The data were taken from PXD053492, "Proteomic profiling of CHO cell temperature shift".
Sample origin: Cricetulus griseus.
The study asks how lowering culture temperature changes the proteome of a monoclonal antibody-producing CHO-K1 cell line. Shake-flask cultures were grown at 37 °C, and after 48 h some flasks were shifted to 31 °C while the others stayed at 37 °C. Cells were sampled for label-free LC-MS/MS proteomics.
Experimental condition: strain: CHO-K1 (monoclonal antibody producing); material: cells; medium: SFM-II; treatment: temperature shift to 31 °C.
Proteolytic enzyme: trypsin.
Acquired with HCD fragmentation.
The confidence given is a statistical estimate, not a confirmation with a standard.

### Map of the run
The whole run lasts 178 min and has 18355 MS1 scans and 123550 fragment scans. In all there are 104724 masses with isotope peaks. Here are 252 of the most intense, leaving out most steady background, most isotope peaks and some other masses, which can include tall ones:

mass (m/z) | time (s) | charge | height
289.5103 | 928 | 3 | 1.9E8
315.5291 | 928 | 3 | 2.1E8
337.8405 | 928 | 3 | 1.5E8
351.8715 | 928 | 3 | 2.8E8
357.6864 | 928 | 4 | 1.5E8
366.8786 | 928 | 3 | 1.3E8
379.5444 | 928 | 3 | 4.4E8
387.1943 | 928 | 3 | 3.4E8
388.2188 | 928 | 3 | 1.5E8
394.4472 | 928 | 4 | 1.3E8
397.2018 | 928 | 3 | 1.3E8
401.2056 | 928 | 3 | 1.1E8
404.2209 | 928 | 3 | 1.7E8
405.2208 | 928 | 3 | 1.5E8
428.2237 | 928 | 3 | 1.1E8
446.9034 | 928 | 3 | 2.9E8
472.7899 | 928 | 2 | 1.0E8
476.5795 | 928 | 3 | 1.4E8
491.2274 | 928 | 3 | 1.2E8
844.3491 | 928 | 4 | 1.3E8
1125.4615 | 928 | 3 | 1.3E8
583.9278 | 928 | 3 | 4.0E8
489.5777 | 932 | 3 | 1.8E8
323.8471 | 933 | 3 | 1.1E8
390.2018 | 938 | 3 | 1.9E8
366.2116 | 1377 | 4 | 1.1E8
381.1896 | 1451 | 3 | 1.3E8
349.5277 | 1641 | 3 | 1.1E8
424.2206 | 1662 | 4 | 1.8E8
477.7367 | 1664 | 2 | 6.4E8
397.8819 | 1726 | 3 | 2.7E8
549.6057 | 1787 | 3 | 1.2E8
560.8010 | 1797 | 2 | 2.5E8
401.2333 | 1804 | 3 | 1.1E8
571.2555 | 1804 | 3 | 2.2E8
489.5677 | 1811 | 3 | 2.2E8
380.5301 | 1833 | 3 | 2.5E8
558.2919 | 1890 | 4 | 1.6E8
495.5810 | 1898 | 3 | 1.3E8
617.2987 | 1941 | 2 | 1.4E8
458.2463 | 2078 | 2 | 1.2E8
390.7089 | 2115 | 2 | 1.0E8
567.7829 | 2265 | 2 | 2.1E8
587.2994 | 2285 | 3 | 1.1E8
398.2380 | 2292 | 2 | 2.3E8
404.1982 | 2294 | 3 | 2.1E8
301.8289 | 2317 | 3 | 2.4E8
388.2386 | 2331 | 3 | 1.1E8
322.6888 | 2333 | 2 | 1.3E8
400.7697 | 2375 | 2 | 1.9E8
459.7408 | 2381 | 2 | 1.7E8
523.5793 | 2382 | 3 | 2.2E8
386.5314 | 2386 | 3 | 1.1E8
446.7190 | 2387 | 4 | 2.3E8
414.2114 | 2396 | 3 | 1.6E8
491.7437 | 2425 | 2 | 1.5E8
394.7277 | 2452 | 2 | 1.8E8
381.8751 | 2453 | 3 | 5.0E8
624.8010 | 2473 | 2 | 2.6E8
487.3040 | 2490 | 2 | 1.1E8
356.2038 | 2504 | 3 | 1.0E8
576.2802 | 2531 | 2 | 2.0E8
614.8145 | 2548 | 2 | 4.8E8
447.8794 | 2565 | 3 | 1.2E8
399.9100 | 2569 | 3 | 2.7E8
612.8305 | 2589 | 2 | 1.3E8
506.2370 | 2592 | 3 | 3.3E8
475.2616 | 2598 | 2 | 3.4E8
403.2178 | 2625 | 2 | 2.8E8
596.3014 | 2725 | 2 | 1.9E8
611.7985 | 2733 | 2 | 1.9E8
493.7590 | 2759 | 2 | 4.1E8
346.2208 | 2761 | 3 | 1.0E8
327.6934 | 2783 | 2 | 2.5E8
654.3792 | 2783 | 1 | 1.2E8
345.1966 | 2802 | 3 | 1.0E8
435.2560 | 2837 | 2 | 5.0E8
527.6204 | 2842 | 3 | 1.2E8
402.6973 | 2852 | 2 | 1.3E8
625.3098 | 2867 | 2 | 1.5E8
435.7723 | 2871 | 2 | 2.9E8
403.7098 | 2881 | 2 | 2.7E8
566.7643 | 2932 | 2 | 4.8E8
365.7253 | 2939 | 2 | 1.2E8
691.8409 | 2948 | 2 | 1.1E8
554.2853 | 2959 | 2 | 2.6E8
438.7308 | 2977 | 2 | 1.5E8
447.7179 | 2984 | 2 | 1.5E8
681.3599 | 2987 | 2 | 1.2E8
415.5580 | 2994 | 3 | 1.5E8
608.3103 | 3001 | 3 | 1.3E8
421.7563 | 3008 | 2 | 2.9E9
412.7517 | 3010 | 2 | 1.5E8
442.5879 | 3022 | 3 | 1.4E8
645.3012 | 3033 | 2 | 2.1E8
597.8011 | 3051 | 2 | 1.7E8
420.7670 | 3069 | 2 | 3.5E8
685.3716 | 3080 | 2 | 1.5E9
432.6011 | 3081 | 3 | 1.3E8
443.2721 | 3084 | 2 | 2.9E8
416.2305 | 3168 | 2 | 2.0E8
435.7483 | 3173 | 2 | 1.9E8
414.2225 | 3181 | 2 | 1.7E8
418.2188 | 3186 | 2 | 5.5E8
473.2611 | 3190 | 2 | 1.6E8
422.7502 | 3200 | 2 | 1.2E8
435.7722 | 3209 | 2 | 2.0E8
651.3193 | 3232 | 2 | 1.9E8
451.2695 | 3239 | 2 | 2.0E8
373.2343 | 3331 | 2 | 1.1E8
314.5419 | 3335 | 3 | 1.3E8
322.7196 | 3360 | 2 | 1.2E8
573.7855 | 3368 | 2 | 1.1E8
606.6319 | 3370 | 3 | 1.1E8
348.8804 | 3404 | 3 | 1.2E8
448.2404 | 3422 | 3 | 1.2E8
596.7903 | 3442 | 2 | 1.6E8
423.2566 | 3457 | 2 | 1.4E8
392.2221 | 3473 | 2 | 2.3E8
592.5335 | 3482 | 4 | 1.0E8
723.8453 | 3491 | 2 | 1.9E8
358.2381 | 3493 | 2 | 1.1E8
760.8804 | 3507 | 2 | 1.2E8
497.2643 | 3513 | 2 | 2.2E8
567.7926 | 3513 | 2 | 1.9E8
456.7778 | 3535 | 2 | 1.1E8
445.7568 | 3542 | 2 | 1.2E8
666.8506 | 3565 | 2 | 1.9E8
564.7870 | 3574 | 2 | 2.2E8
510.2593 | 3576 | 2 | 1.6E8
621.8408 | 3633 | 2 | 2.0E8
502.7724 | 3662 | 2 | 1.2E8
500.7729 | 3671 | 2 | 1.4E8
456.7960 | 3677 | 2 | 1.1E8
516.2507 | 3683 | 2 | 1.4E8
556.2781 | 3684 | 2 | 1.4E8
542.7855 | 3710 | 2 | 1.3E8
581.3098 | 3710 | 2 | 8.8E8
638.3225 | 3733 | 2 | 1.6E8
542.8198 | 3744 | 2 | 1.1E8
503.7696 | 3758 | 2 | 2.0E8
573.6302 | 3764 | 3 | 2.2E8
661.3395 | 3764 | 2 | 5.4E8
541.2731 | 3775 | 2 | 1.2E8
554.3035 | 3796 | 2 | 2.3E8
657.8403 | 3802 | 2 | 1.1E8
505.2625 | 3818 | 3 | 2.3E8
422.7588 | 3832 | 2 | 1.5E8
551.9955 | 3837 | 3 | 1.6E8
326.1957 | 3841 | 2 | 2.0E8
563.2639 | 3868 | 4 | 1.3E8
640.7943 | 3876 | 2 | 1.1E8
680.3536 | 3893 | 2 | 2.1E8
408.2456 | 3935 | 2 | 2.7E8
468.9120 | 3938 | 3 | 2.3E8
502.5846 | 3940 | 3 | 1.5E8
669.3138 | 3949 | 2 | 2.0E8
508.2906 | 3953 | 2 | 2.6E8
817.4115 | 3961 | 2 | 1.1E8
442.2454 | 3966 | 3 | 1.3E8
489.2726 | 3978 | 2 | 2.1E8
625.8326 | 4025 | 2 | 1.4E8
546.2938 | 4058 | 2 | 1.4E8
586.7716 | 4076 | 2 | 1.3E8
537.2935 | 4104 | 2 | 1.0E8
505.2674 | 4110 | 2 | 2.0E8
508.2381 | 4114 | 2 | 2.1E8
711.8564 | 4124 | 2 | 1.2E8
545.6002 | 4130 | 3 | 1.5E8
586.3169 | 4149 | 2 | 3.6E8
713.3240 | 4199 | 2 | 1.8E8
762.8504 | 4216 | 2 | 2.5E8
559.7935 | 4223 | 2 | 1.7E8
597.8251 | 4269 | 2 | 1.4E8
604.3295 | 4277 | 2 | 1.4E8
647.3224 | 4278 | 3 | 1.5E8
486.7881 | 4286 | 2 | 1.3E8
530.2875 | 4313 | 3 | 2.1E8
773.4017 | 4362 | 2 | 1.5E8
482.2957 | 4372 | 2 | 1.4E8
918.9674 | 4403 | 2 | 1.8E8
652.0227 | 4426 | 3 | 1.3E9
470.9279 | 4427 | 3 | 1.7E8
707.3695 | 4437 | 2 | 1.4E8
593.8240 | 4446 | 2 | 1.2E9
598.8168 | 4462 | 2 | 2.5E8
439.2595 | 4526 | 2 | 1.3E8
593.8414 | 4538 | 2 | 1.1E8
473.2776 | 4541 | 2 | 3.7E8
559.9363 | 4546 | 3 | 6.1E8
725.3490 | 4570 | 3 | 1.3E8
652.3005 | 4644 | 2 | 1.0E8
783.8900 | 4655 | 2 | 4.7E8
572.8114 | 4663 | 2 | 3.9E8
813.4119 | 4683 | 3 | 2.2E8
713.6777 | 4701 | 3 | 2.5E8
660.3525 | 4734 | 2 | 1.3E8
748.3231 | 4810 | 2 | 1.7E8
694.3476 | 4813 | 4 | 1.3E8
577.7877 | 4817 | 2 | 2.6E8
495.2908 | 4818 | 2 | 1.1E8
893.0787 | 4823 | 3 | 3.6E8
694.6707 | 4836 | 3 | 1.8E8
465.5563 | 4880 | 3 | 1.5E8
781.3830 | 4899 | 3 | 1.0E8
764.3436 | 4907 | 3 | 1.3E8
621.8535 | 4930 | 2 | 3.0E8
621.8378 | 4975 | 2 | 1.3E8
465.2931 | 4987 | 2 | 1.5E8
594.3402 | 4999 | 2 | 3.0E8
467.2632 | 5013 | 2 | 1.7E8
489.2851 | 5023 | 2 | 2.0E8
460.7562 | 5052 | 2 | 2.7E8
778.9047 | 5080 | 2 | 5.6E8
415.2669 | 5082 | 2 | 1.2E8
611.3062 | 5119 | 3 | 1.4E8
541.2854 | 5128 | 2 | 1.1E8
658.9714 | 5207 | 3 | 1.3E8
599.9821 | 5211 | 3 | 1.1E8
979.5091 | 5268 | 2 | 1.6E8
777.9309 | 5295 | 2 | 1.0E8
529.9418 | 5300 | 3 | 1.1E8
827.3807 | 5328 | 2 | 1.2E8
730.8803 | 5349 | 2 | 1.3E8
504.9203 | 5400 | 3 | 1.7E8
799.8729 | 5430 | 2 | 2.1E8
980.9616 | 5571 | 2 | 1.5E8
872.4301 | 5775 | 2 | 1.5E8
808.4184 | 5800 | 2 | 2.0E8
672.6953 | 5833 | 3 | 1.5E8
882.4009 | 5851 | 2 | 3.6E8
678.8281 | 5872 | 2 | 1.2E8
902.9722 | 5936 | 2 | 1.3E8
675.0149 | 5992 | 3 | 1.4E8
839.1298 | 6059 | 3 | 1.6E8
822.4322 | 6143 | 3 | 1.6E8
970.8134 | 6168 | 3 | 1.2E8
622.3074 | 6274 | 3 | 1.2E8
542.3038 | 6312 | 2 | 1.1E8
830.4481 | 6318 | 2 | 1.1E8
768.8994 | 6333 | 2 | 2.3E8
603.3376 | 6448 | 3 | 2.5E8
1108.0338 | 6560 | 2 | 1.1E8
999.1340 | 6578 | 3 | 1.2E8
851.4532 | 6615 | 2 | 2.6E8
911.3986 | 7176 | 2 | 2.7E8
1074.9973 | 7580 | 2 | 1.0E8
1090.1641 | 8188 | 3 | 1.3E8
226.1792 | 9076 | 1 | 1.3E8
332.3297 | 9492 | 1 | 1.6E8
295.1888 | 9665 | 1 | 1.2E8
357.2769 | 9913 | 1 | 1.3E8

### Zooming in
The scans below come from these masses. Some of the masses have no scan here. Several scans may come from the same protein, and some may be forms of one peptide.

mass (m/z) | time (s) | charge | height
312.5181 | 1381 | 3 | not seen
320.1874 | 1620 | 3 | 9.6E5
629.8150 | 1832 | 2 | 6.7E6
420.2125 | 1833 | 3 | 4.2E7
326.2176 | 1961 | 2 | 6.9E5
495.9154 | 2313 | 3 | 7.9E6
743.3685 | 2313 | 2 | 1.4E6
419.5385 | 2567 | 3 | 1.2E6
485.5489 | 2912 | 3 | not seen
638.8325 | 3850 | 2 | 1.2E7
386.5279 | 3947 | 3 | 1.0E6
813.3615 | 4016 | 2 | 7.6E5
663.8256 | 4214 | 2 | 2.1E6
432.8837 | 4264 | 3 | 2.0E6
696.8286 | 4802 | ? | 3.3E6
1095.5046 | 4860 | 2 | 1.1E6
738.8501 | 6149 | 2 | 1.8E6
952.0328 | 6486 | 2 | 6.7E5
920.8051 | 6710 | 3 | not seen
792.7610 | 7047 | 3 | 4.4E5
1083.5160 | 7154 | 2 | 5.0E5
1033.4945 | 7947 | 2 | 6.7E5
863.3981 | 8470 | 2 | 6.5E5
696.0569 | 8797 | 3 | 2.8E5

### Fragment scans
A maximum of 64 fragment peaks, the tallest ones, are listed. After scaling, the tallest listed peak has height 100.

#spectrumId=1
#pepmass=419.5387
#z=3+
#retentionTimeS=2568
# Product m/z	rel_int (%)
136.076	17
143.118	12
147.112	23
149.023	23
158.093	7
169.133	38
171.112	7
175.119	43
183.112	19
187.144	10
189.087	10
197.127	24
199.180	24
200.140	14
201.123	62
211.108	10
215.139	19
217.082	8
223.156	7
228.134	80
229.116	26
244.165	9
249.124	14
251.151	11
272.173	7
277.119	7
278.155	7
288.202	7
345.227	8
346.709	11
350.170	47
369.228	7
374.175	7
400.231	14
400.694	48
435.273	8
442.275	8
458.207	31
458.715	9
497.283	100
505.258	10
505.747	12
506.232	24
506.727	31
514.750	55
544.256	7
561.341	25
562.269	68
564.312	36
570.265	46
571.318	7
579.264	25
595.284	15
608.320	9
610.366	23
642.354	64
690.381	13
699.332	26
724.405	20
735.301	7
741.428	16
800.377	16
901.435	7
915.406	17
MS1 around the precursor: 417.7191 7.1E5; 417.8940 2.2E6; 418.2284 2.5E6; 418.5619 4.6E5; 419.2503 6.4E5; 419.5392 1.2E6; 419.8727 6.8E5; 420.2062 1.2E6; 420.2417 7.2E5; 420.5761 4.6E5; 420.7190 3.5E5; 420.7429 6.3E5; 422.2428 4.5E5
Peptide candidates: {"VELDTHGC(cam)GLR": "99%"}
Source protein: Porphobilinogen deaminase (H671_4g12995, A0A061I1P9)
Peak assignments:
562.269  y5
201.123  a2
514.750  y9^2
400.694  y7^2
350.170  y6^2
570.265  y10-H2O^2
175.119  y1
458.207  y8^2
229.116  b2
699.332  y6
579.264  y10^2
506.232  y9-NH3^2
915.406  y8
800.377  y7
143.118  int(GL-CO)
505.747  y9-H2O^2
189.087  int(DT-CO)
505.258  y4
211.108  b2-H2O
217.082  int(DT)
345.227  y3
288.202  y2
171.112  int(GL)
158.093  y1-NH3
Probably mixed in: INIPPQR/2 at m/z 419.25, with b2 228.134, y3 400.231, y4 497.283, y5 610.366, y6 724.405

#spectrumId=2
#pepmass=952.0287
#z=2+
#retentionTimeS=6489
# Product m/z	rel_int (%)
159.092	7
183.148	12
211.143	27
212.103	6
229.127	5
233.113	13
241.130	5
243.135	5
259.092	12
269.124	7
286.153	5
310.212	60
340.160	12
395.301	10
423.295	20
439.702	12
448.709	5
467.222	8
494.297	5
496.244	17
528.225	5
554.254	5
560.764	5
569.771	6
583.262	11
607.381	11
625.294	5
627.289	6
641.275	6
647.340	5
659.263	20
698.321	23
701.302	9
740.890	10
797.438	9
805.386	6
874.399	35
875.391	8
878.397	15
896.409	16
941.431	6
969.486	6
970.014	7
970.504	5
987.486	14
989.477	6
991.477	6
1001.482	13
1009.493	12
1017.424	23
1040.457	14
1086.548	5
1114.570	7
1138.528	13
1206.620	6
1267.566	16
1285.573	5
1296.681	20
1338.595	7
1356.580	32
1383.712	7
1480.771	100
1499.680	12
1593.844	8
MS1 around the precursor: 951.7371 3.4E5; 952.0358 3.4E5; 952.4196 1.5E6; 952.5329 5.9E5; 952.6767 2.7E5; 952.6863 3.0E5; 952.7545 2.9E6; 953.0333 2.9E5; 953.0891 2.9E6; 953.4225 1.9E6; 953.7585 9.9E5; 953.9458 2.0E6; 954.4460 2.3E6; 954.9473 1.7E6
Peptide candidates: {"PLVLPSPLVIPGSNSQER": "90%"}
Source protein: Serine/threonine-protein phosphatase 1 regulatory subunit 10 (I79_013162, G3HQQ7)
Peak assignments:
1480.771  y14
310.212  b3
874.399  y8
211.143  b2
1296.681  y12
423.295  b4
987.486  y9
183.148  a2
607.381  b6
740.890  y14^2
395.301  a4
797.438  y15^2
1593.844  y15
1383.712  y13
286.153  y2-H2O
494.297  int(PSPLV)
1086.548  y10

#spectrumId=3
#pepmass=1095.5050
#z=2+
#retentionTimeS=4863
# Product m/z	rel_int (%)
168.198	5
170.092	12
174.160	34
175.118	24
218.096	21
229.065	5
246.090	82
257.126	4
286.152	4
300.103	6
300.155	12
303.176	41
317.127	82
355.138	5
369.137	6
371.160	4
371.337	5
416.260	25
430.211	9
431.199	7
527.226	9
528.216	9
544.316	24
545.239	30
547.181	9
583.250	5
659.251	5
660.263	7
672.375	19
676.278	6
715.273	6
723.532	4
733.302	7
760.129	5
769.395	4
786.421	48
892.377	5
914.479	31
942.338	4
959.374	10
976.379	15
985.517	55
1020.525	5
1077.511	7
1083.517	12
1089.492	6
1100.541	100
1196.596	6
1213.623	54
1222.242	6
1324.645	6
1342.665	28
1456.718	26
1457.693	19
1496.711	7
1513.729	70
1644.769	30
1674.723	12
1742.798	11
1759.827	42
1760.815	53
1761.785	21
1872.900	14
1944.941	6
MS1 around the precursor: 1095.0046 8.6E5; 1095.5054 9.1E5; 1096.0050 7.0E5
Peptide candidates: {"NMALDMGNEIDAQNQQIQR picked at isotope +1": "99%"}
Source protein: Synaptosomal-associated protein (A0A8C2N1W2)
Peak assignments:
1100.541  y9
317.127  b3
246.090  b2
1513.729  y13
985.517  y8
1213.623  y10
786.421  y6
303.176  y2
914.479  y7
1644.769  y14
545.239  b5
1342.665  y11
1456.718  y12
416.260  y3
544.316  y4
175.118  y1
218.096  a2
672.375  y5
976.379  b9
1872.900  y16
1083.517  y9-NH3
300.155  int(ALD)
1742.798  y15-NH3
527.226  b5-H2O
430.211  b4
528.216  b5-NH3
1496.711  y13-NH3
733.302  b7
300.103  b3-NH3
676.278  b6
1324.645  y11-H2O
1196.596  y10-NH3
659.251  b6-NH3
229.065  b2-NH3
769.395  y6-NH3
286.152  y2-NH3

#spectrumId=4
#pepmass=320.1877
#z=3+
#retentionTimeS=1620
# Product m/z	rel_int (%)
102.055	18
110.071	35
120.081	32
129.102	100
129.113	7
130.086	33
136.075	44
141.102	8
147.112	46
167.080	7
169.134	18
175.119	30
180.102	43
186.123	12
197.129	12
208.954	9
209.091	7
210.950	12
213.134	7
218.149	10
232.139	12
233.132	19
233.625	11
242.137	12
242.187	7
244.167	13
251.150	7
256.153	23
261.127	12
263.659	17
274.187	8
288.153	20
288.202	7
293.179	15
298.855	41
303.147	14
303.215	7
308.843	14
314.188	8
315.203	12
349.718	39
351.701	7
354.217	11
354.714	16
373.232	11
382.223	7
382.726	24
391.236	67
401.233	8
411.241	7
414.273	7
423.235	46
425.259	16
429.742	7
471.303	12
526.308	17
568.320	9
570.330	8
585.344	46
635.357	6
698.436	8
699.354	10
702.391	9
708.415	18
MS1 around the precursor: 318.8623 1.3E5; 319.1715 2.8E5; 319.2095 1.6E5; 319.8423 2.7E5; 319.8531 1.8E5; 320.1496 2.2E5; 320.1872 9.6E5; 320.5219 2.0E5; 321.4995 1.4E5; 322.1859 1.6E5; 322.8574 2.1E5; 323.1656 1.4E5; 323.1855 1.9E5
Peptide candidates: {"IM(ox)LNRPAK": "70%", "IM(ox)INRPAK": "30%"}
Mass alone cannot separate the I and L versions.
Source protein: Enoyl-CoA delta isomerase 2 (H671_3g10498, A0A061I6T9)
Peak assignments for the first candidate:
129.102  y1-H2O
391.236  y7-CH4SO^2
147.112  y1
585.344  y5
423.235  y7^2
298.855  parent-CH4SO^3
349.718  y6^2
130.086  y1-NH3
233.132  a2
293.179  y5^2
261.127  b2
471.303  y4
197.129  b2-CH4SO
315.203  y3
218.149  y2
568.320  y5-NH3
314.188  parent-H2O^3
698.436  y6
129.113  immonium R

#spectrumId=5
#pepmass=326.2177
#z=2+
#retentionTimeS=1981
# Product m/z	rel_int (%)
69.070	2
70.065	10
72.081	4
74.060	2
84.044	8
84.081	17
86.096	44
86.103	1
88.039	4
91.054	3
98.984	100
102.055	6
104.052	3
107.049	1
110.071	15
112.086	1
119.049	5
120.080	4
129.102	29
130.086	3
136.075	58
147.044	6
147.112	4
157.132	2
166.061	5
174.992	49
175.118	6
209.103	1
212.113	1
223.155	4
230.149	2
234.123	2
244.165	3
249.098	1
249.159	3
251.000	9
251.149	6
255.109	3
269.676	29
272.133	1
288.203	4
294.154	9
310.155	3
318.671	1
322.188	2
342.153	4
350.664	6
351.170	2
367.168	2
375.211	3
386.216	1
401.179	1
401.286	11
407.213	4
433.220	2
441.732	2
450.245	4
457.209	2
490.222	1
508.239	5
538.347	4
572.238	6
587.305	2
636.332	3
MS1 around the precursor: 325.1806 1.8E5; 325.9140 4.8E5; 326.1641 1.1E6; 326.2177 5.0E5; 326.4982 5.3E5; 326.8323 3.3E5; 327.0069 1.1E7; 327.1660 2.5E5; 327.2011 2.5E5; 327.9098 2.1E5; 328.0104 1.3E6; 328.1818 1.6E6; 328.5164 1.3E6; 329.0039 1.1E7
Peptide candidates: no peptide assigned

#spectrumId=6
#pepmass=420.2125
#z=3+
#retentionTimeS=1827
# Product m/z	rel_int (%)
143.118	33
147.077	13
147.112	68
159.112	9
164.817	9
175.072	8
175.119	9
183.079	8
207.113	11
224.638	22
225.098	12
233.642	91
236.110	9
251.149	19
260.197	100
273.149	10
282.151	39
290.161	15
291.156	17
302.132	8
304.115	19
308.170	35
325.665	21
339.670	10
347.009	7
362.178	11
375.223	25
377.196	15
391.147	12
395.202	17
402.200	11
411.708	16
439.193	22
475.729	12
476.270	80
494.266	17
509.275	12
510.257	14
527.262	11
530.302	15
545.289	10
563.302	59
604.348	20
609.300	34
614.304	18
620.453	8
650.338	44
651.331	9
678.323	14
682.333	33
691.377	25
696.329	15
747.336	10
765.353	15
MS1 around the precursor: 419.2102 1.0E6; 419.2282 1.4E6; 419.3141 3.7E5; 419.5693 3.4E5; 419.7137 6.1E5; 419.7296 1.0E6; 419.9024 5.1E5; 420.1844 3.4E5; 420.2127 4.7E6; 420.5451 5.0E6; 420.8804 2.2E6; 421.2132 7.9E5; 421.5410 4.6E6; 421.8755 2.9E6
Peptide candidates: {"GIHSVDSSTDIK": "99%"}
Source protein: Lysosome-associated membrane glycoprotein 1 (LAMP1, P49129)
Peak assignments:
260.197  y2
476.270  y4
147.112  y1
563.302  y5
650.338  y6
282.151  y5^2
308.170  b3
609.300  b6
143.118  a2
375.223  y3
439.193  int(HSVD)
325.665  y6^2
304.115  int(STD)
251.149  int(IH)
494.266  b5
395.202  b4
377.196  b4-H2O
696.329  b7
290.161  b3-H2O
765.353  y7
678.323  b7-H2O
147.077  int(SS-CO)
225.098  int(HS)
391.147  int(DSST)
273.149  y5-H2O^2
545.289  y5-H2O
175.072  int(SS)
302.132  int(SVD)

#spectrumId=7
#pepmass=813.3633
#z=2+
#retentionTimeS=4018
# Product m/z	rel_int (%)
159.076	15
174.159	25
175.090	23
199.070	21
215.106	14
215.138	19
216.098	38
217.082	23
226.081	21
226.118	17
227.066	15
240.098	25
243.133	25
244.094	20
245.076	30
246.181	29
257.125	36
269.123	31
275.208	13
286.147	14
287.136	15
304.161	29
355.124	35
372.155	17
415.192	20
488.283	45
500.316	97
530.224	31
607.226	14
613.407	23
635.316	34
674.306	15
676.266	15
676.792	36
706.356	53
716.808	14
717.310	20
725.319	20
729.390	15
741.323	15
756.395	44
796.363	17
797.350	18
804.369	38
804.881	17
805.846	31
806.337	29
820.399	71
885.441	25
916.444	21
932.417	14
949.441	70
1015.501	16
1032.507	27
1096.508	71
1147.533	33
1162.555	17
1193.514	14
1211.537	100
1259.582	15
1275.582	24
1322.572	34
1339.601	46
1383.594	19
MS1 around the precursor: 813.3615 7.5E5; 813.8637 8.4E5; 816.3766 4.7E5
Peptide candidates: {"ASQQDFENAM(ox)NQVK": "99%"}
Source protein: Enoyl-CoA delta isomerase 2 (H671_3g10498, A0A061I6T9)
Peak assignments:
1211.537  y10
820.399  y7
1096.508  y9
949.441  y8
706.356  y6
1339.601  y11
488.283  y4
756.395  y7-CH4SO
216.098  int(SQ)
804.369  parent-H2O^2
257.125  int(QQ)
635.316  y5
1322.572  y11-NH3
1147.533  y10-CH4SO
269.123  b3-H2O
530.224  b5
806.337  b7
246.181  y2
1032.507  y9-CH4SO
885.441  y8-CH4SO
415.192  b4
725.319  y12-H2O^2
244.094  int(QD)
372.155  int(QQD)
287.136  b3
159.076  b2
932.417  y8-NH3
1193.514  y10-H2O

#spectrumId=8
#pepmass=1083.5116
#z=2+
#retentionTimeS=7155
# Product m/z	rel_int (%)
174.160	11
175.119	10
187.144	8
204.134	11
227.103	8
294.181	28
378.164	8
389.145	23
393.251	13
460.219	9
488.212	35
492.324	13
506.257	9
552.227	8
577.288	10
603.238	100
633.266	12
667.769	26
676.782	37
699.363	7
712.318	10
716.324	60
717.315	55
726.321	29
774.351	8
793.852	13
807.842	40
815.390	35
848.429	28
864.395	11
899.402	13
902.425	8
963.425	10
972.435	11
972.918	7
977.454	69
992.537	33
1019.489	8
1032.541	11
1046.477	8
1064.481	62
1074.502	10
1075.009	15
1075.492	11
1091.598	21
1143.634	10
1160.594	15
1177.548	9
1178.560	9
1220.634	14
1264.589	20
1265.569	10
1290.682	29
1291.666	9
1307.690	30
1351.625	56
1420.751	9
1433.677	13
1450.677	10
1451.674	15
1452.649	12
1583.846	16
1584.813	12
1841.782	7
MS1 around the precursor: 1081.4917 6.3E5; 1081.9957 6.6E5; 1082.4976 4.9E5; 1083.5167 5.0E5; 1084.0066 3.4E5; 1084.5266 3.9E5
Peptide candidates: {"(pyro)-QNYVDLVSSLSPSSEASSQGK": "99%"}
Source protein: Enoyl-CoA delta isomerase 2 (H671_3g10498, A0A061I6T9)
Peak assignments:
603.238  b5
977.454  y10
1064.481  y11
716.324  b6
1351.625  y14
488.212  b4
815.390  b7
389.145  b3
1264.589  y13
1075.009  parent-NH3^2
1451.674  y15 isotope
1433.677  y15-NH3
204.134  y2
972.435  b9-NH3
1450.677  y15
1074.502  parent-H2O^2
577.288  y6
460.219  a4
1178.560  y12 isotope
1177.548  y12
506.257  y5
902.425  b8
378.164  int(YVD)
1046.477  y11-H2O
1019.489  y20-NH3^2

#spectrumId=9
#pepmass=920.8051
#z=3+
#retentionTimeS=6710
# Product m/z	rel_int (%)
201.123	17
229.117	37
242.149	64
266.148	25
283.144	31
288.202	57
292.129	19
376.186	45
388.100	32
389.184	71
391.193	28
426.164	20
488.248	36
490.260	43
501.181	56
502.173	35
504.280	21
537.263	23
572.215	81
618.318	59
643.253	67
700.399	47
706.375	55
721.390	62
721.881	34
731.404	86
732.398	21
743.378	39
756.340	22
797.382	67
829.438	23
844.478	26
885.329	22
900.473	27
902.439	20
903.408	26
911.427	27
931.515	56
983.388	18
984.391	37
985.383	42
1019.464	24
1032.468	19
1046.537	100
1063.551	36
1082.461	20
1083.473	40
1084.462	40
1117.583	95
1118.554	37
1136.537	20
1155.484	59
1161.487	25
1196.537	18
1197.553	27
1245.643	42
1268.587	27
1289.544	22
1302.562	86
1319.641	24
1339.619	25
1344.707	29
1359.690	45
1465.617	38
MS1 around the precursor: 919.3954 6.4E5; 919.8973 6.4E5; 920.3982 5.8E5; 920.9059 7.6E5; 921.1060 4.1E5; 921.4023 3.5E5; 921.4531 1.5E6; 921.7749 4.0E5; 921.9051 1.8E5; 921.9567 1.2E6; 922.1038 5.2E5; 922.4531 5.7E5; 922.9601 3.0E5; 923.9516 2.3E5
Peptide candidates: {"VTSPPAPQEPLDSPPALYAEPLDSLR": "90%"}
Source protein: Docking protein 1 (Dok1, G3I7U7)
Peak assignments:
1117.583  b11
721.390  y13^2
288.202  y2
700.399  y6
490.260  y4
1063.551  y9
1344.707  y12
900.473  y8
1319.641  b13
829.438  y7
201.123  b2
Probably mixed in: LQMEAGLC(cam)EEQLNQADSLLQSDIR/3 at m/z 921.10, with b2 242.149, y5 618.318, y6 731.404, b7 743.378, b8 903.408, y8 931.515, b10 1161.487, y11 1245.643, b11 1289.544, y12 1359.690

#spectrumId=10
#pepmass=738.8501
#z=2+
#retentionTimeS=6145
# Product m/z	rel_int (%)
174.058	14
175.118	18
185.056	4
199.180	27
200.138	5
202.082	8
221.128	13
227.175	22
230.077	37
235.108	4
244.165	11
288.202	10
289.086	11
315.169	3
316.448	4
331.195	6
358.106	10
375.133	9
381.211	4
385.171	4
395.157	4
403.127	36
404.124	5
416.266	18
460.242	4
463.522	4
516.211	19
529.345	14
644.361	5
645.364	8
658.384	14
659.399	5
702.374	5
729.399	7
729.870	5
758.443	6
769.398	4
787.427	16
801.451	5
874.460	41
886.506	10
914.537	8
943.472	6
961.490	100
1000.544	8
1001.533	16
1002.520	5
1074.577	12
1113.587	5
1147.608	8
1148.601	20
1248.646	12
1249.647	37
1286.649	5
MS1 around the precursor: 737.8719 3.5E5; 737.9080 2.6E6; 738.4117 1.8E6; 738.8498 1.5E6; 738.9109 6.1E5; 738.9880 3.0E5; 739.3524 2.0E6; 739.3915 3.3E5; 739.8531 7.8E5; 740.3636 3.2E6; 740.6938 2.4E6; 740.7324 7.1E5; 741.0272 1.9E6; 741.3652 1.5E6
Peptide candidates: {"(ac)-MDNLSSEEIQLR": "99%"}
Source protein: Synaptosomal-associated protein (A0A8C2N1W2)
Peak assignments:
961.490  y8
874.460  y7
230.077  int(DN)
403.127  b3
516.211  b4
175.118  y1
787.427  y6
174.058  b1
529.345  y4
658.384  y5
1074.577  y9
289.086  b2
288.202  y2
375.133  a3
202.082  int(DN-CO)
Probably mixed in: ILTFDQLALESPK/2 at m/z 737.91, with b2 227.175, y2 244.165, y3 331.195, y4 460.242, y6 644.361, y11 1248.646

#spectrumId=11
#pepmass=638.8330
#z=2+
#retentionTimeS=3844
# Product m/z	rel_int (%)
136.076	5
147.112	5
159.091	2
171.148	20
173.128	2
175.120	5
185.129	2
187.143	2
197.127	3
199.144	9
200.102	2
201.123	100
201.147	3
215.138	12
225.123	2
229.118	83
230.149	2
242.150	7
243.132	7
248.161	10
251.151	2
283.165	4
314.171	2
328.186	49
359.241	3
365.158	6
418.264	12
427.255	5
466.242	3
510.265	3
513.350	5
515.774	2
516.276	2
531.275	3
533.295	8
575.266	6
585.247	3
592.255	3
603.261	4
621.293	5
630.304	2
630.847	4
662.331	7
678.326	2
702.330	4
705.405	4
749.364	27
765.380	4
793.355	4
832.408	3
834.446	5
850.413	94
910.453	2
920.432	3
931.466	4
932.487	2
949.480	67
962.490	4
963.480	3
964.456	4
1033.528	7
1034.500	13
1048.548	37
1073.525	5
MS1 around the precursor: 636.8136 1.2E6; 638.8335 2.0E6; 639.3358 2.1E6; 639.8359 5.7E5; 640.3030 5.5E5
Peptide candidates: {"DIVVTSEDGITK": "99%"}
Source protein: Enoyl-CoA delta isomerase 2 (H671_3g10498, A0A061I6T9)
Peak assignments:
201.123  a2
850.413  y8
229.118  b2
949.480  y9
328.186  b3
1048.548  y10
749.364  y7
171.148  int(VV-CO)
418.264  y4
215.138  int(IT)
248.161  y2
199.144  int(VV)
533.295  y5
662.331  y6
147.112  y1
427.255  b4
931.466  y9-H2O
832.408  y8-H2O
466.242  y9-H2O^2
197.127  int(IT-H2O)
516.276  y10-H2O^2 isotope
230.149  y2-H2O
515.774  y10-H2O^2
187.143  int(IT-CO)

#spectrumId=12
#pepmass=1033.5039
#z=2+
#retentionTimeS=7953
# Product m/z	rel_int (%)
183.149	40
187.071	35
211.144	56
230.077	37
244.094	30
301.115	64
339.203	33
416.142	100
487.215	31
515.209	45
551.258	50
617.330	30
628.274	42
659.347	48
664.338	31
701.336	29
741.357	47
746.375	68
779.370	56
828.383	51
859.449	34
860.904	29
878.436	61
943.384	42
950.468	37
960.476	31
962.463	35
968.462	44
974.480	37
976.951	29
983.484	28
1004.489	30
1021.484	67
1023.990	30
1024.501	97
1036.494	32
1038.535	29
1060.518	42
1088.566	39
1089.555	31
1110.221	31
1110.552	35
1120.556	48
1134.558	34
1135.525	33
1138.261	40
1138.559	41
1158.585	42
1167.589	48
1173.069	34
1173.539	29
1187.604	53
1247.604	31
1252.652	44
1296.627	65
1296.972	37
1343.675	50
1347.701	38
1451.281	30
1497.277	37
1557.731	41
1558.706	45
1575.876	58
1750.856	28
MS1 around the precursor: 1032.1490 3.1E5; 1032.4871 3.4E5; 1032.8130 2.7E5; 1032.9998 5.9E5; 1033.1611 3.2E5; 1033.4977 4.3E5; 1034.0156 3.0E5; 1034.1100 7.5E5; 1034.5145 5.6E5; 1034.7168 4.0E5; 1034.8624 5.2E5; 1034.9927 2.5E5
Peptide candidates: unassigned

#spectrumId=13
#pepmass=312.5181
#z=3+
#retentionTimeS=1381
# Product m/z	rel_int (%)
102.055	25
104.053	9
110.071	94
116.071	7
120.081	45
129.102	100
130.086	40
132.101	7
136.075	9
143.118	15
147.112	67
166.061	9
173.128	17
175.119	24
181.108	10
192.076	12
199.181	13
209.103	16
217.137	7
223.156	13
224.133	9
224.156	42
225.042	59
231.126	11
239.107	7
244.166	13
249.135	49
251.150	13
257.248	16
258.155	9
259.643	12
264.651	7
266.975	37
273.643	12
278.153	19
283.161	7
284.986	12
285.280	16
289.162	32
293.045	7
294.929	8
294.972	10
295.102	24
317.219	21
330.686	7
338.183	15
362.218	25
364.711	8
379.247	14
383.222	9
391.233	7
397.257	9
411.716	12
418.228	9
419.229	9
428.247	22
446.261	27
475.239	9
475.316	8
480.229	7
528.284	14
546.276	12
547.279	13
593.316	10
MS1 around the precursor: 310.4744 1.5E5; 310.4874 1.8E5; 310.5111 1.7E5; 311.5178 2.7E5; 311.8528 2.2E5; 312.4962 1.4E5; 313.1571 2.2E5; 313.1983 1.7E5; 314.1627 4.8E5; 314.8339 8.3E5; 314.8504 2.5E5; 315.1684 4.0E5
Peptide candidates: no reliable match

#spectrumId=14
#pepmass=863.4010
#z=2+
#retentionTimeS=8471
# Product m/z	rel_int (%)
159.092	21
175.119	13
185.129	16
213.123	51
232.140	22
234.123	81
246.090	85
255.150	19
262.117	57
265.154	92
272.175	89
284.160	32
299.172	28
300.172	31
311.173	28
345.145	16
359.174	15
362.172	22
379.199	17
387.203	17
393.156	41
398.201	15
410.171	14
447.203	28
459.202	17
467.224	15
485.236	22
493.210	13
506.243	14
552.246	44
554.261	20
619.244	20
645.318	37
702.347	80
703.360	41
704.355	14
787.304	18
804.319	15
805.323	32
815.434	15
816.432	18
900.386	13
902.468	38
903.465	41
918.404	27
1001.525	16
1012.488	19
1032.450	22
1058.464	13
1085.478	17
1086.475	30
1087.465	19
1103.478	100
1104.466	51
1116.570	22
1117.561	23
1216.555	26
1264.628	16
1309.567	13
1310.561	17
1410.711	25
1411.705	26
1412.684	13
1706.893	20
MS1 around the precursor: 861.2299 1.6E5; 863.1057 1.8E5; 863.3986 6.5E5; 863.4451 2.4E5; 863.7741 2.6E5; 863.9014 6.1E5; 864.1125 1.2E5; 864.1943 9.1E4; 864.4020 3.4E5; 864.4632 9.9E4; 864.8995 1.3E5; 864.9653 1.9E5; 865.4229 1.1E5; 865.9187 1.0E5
Peptide candidates: {"WLSEEC(cam)INAIMNFV": "99%"}
Source protein: Enoyl-CoA delta isomerase 2 (H671_3g10498, A0A061I6T9)
Peak assignments:
1103.478  b9
265.154  y2
272.175  a2
805.323  b6
300.172  b2
1086.475  b9-NH3
299.172  int(INA)
918.404  b7
1216.555  b10
1032.450  b8
362.172  y3-NH3
159.092  immonium W
787.304  b6-H2O
1085.478  b9-H2O
387.203  b3
379.199  y3
459.202  int(C(cam)INA)
359.174  int(IMN)
506.243  int(IMNF)
900.386  b7-H2O
493.210  y4-NH3

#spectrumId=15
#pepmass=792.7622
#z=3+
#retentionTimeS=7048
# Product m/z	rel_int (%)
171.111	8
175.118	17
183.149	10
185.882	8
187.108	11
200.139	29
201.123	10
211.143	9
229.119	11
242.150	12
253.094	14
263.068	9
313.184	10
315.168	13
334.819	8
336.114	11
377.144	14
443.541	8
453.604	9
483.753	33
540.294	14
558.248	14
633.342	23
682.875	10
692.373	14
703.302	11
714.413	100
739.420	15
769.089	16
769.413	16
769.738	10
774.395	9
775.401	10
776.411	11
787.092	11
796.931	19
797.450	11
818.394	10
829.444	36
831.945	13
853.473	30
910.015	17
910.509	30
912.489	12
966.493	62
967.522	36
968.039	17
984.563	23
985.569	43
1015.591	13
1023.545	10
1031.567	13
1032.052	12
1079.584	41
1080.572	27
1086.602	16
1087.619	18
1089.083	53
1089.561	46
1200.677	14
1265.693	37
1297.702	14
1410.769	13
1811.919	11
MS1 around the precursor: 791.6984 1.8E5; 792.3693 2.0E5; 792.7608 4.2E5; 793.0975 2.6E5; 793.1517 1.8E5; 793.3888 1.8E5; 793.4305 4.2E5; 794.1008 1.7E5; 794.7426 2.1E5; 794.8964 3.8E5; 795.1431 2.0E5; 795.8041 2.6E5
Peptide candidates: {"AKDQDILDLVSVLHDPETVLR": "99%"}
Source protein: Porphobilinogen deaminase (H671_4g12995, A0A061I1P9)
Peak assignments:
714.413  y6
966.493  y8
1089.083  y19^2
1079.584  y9
1265.693  y11
967.522  y17^2
829.444  y7
483.753  y8^2
910.509  y16^2 isotope
853.473  y15^2
200.139  b2
1080.572  y19-NH3^2
633.342  y11^2
796.931  y14^2
175.118  y1
910.015  y16^2
739.420  y13^2
558.248  b5
540.294  y9^2
1297.702  b12
253.094  int(HD)
831.945  b15^2
315.168  b3
1031.567  y18^2
1410.769  b13
229.119  int(DI)
787.092  parent-NH3^3
187.108  int(VS)
682.875  y12^2
201.123  int(TV)

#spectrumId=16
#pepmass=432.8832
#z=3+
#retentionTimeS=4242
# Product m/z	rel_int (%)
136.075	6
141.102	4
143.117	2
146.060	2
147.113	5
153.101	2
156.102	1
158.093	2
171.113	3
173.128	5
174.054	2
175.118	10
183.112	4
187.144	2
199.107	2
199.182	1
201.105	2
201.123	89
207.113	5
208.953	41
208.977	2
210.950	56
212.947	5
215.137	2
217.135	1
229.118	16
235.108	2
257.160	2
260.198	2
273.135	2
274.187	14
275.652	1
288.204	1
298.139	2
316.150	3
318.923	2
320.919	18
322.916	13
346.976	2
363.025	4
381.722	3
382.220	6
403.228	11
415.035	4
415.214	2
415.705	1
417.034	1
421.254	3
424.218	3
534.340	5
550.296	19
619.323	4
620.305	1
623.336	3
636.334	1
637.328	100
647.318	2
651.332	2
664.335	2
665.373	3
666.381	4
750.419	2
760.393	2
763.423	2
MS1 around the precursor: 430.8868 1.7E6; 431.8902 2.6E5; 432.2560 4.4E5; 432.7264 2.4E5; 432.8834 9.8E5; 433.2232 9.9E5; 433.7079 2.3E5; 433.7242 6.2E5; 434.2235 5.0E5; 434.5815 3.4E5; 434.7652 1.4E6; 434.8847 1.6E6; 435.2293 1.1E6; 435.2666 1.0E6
Peptide candidates: no peptide assigned

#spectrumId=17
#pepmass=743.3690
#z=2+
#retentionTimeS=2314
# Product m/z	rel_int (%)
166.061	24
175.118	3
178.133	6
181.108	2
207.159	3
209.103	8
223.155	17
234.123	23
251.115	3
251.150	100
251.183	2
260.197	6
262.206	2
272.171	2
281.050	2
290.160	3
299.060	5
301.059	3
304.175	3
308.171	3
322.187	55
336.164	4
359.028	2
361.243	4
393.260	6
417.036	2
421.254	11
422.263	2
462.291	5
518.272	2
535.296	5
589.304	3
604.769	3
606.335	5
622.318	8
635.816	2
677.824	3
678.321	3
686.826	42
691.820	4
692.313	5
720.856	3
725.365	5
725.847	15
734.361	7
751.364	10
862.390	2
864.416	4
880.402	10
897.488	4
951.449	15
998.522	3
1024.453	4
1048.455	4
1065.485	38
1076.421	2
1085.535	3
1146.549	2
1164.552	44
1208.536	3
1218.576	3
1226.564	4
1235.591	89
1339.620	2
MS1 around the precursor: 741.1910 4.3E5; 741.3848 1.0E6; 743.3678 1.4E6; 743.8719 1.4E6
Peptide candidates: {"LHAVNAEEC(cam)TTLK": "99%"}
Source protein: Enoyl-CoA delta isomerase 2 (H671_3g10498, A0A061I6T9)
Peak assignments:
251.150  b2
1235.591  y11
322.187  b3
1164.552  y10
686.826  y12^2
1065.485  y9
223.155  a2
951.449  y8
421.254  b4
751.364  y6
880.402  y7
622.318  y5
209.103  int(HA)
734.361  parent-H2O^2
393.260  a4
260.197  y2
606.335  b6
535.296  b5
462.291  y4
864.416  b8
1024.453  b9
361.243  y3
1048.455  y9-NH3
1208.536  b11-H2O
308.171  int(HAV)
604.769  b11-H2O^2
1218.576  y11-NH3
678.321  y12-NH3^2
677.824  y12-H2O^2
304.175  b3-H2O
589.304  b6-NH3
1339.620  b12
518.272  b5-NH3
862.390  y7-H2O
181.108  int(HA-CO)
1146.549  y10-H2O

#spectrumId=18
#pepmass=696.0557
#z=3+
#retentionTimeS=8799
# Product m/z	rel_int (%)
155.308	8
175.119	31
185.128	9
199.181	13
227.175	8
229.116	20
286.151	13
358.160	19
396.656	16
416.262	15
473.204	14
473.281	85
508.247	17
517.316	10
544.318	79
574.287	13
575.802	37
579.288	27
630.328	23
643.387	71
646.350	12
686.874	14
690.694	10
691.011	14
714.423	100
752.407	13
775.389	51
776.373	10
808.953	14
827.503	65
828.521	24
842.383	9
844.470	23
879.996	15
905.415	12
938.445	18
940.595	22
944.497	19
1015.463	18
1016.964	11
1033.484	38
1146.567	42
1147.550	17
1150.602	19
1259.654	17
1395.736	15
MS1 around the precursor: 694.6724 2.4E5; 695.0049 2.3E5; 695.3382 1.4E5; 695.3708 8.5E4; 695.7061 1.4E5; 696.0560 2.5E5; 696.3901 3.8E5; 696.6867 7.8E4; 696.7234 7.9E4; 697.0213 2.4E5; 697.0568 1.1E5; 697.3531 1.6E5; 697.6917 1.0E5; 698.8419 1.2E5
Peptide candidates: {"LDELQEFSAIILAVAGLQR": "99%"}
Source protein: Porphobilinogen deaminase (H671_4g12995, A0A061I1P9)
Peak assignments:
714.423  y7
473.281  y4
544.318  y5
643.387  y6
827.503  y8
1146.567  b10
1033.484  b9
175.119  y1
940.595  y9
229.116  b2
358.160  b3
1015.463  b9-H2O
1259.654  b11
416.262  y3
286.151  y2-NH3
199.181  int(II-CO)
185.128  int(AI)
227.175  int(II)

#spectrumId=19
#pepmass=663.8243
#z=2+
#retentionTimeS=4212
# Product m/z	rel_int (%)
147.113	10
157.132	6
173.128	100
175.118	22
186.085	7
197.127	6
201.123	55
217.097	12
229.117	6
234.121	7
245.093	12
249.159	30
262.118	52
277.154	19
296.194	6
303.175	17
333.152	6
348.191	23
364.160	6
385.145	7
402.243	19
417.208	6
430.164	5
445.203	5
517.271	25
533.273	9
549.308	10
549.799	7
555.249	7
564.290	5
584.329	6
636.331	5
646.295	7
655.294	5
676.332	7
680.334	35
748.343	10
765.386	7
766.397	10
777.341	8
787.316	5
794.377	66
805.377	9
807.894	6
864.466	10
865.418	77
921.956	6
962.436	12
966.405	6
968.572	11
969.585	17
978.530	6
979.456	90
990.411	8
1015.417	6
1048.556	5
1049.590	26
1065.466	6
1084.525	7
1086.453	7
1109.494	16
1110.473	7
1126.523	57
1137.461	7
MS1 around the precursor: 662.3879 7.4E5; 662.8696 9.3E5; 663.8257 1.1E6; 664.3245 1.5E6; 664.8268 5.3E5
Peptide candidates: {"SLFNANYDVQR": "99%"}
Source protein: LRP chaperone MESD (Mesd, G3I9P1)
Peak assignments:
173.128  a2
979.456  y8
865.418  y7
794.377  y6
1126.523  y9
201.123  b2
262.118  int(FN)
680.334  y5
517.271  y4
348.191  b3
175.118  y1
402.243  y3
303.175  y2
1109.494  y9-NH3
962.436  y8-NH3
533.273  b5
555.249  y9-NH3^2
186.085  int(NA)
234.121  int(FN-CO)
333.152  int(FNA)
445.203  b4-NH3

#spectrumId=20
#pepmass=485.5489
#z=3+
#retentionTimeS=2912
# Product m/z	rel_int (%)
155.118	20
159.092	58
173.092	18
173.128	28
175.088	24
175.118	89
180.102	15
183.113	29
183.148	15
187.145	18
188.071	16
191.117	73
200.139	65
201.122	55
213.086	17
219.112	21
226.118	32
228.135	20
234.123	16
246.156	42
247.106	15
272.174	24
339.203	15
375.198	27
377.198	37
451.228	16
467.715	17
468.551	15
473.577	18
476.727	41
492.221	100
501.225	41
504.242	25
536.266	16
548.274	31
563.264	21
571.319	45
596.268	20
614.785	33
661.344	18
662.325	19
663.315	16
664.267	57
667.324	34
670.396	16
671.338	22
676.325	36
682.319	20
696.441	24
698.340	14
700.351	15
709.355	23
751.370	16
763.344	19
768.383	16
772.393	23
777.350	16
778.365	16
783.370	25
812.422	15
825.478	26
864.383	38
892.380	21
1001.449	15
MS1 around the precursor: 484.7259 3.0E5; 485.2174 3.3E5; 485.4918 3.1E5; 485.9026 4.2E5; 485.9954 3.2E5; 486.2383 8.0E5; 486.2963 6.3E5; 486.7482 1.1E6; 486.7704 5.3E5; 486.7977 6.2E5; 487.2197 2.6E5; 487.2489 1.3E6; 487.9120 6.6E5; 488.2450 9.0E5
Peptide candidates: {"DIRDYNDADMAR": "99%"}
Source protein: LRP chaperone MESD (Mesd, G3I9P1)
Peak assignments:
492.221  y4
175.118  y1
201.122  a2
246.156  y2
864.383  a7
377.198  y3
563.264  y5
892.380  b7
663.315  b5
777.350  b6

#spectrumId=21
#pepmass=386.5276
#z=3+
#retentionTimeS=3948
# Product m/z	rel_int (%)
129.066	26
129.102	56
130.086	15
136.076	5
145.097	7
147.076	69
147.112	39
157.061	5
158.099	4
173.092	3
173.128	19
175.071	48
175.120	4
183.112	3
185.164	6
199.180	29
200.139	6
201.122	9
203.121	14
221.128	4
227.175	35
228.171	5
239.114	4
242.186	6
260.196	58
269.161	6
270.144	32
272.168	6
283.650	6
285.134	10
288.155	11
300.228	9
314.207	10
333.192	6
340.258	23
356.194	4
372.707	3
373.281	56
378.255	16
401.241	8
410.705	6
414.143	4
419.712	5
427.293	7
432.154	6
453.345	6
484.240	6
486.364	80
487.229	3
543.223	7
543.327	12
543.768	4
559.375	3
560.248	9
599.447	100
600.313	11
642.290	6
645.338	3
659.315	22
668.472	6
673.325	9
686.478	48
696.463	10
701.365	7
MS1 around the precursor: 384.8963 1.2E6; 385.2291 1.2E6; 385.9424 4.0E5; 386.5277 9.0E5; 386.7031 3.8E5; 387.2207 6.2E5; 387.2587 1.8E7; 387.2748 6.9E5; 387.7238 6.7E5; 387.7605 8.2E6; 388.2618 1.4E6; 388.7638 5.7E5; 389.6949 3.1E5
Peptide candidates: {"ATFHTPFSHL": "85%"}
Source protein: Enoyl-CoA delta isomerase 2 (H671_3g10498, A0A061I6T9)
Peak assignments:
600.313  y5
145.097  a2
701.365  y6
410.705  y7-H2O^2
484.240  y8-H2O^2
269.161  y2
419.712  y7^2
356.194  y3
543.768  y9^2
173.092  b2

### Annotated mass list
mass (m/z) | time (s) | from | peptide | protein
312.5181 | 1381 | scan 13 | unknown | -
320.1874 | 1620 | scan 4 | IM(ox)LNRPAK (I or L uncertain) | Enoyl-CoA delta isomerase 2 (A0A061I6T9)
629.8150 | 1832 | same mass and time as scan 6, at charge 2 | GIHSVDSSTDIK | LAMP1
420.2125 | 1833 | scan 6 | GIHSVDSSTDIK | LAMP1
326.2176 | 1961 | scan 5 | unknown | -
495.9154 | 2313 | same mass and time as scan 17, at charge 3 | LHAVNAEEC(cam)TTLK | Enoyl-CoA delta isomerase 2 (A0A061I6T9)
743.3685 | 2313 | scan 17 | LHAVNAEEC(cam)TTLK | Enoyl-CoA delta isomerase 2 (A0A061I6T9)
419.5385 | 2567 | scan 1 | VELDTHGC(cam)GLR | Porphobilinogen deaminase (A0A061I1P9)
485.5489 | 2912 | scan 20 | DIRDYNDADMAR | Mesd
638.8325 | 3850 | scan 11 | DIVVTSEDGITK | Enoyl-CoA delta isomerase 2 (A0A061I6T9)
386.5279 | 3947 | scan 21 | ATFHTPFSHL | Enoyl-CoA delta isomerase 2 (A0A061I6T9)
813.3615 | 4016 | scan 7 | ASQQDFENAM(ox)NQVK | Enoyl-CoA delta isomerase 2 (A0A061I6T9)
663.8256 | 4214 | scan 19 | SLFNANYDVQR | Mesd
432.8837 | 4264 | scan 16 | unknown | -
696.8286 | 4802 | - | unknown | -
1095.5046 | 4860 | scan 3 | NMALDMGNEIDAQNQQIQR picked at isotope +1 | Synaptosomal-associated protein (A0A8C2N1W2)
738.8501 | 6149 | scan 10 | (ac)-MDNLSSEEIQLR | Synaptosomal-associated protein (A0A8C2N1W2)
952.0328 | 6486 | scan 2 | PLVLPSPLVIPGSNSQER | Serine/threonine-protein phosphatase 1 regulatory subunit 10 (G3HQQ7)
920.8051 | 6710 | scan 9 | VTSPPAPQEPLDSPPALYAEPLDSLR | Dok1
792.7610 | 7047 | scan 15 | AKDQDILDLVSVLHDPETVLR | Porphobilinogen deaminase (A0A061I1P9)
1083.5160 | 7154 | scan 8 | (pyro)-QNYVDLVSSLSPSSEASSQGK | Enoyl-CoA delta isomerase 2 (A0A061I6T9)
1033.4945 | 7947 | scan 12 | unknown | -
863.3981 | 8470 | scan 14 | WLSEEC(cam)INAIMNFV | Enoyl-CoA delta isomerase 2 (A0A061I6T9)
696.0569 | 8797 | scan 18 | LDELQEFSAIILAVAGLQR | Porphobilinogen deaminase (A0A061I1P9)

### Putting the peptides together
- Scans 1, 15 and 18: 3 peptides of Porphobilinogen deaminase (H671_4g12995, A0A061I1P9). These scans cover residues 188-198, 1012-1030 and 1061-1081 of its 1196 residues.
- Scans 3 and 10: 2 peptides of Synaptosomal-associated protein (A0A8C2N1W2). These scans cover residues 1-12 and 178-196 of its 221 residues.
- Scans 4, 7, 8, 11, 14, 17 and 21: 7 peptides of Enoyl-CoA delta isomerase 2 (H671_3g10498, A0A061I6T9). These scans cover residues 87-100, 158-178, 190-209, 314-323, 408-420 and 423-436 of its 442 residues.
- Scans 19 and 20: 2 peptides of LRP chaperone MESD (Mesd, G3I9P1). These scans cover residues 46-57 and 131-141 of its 226 residues.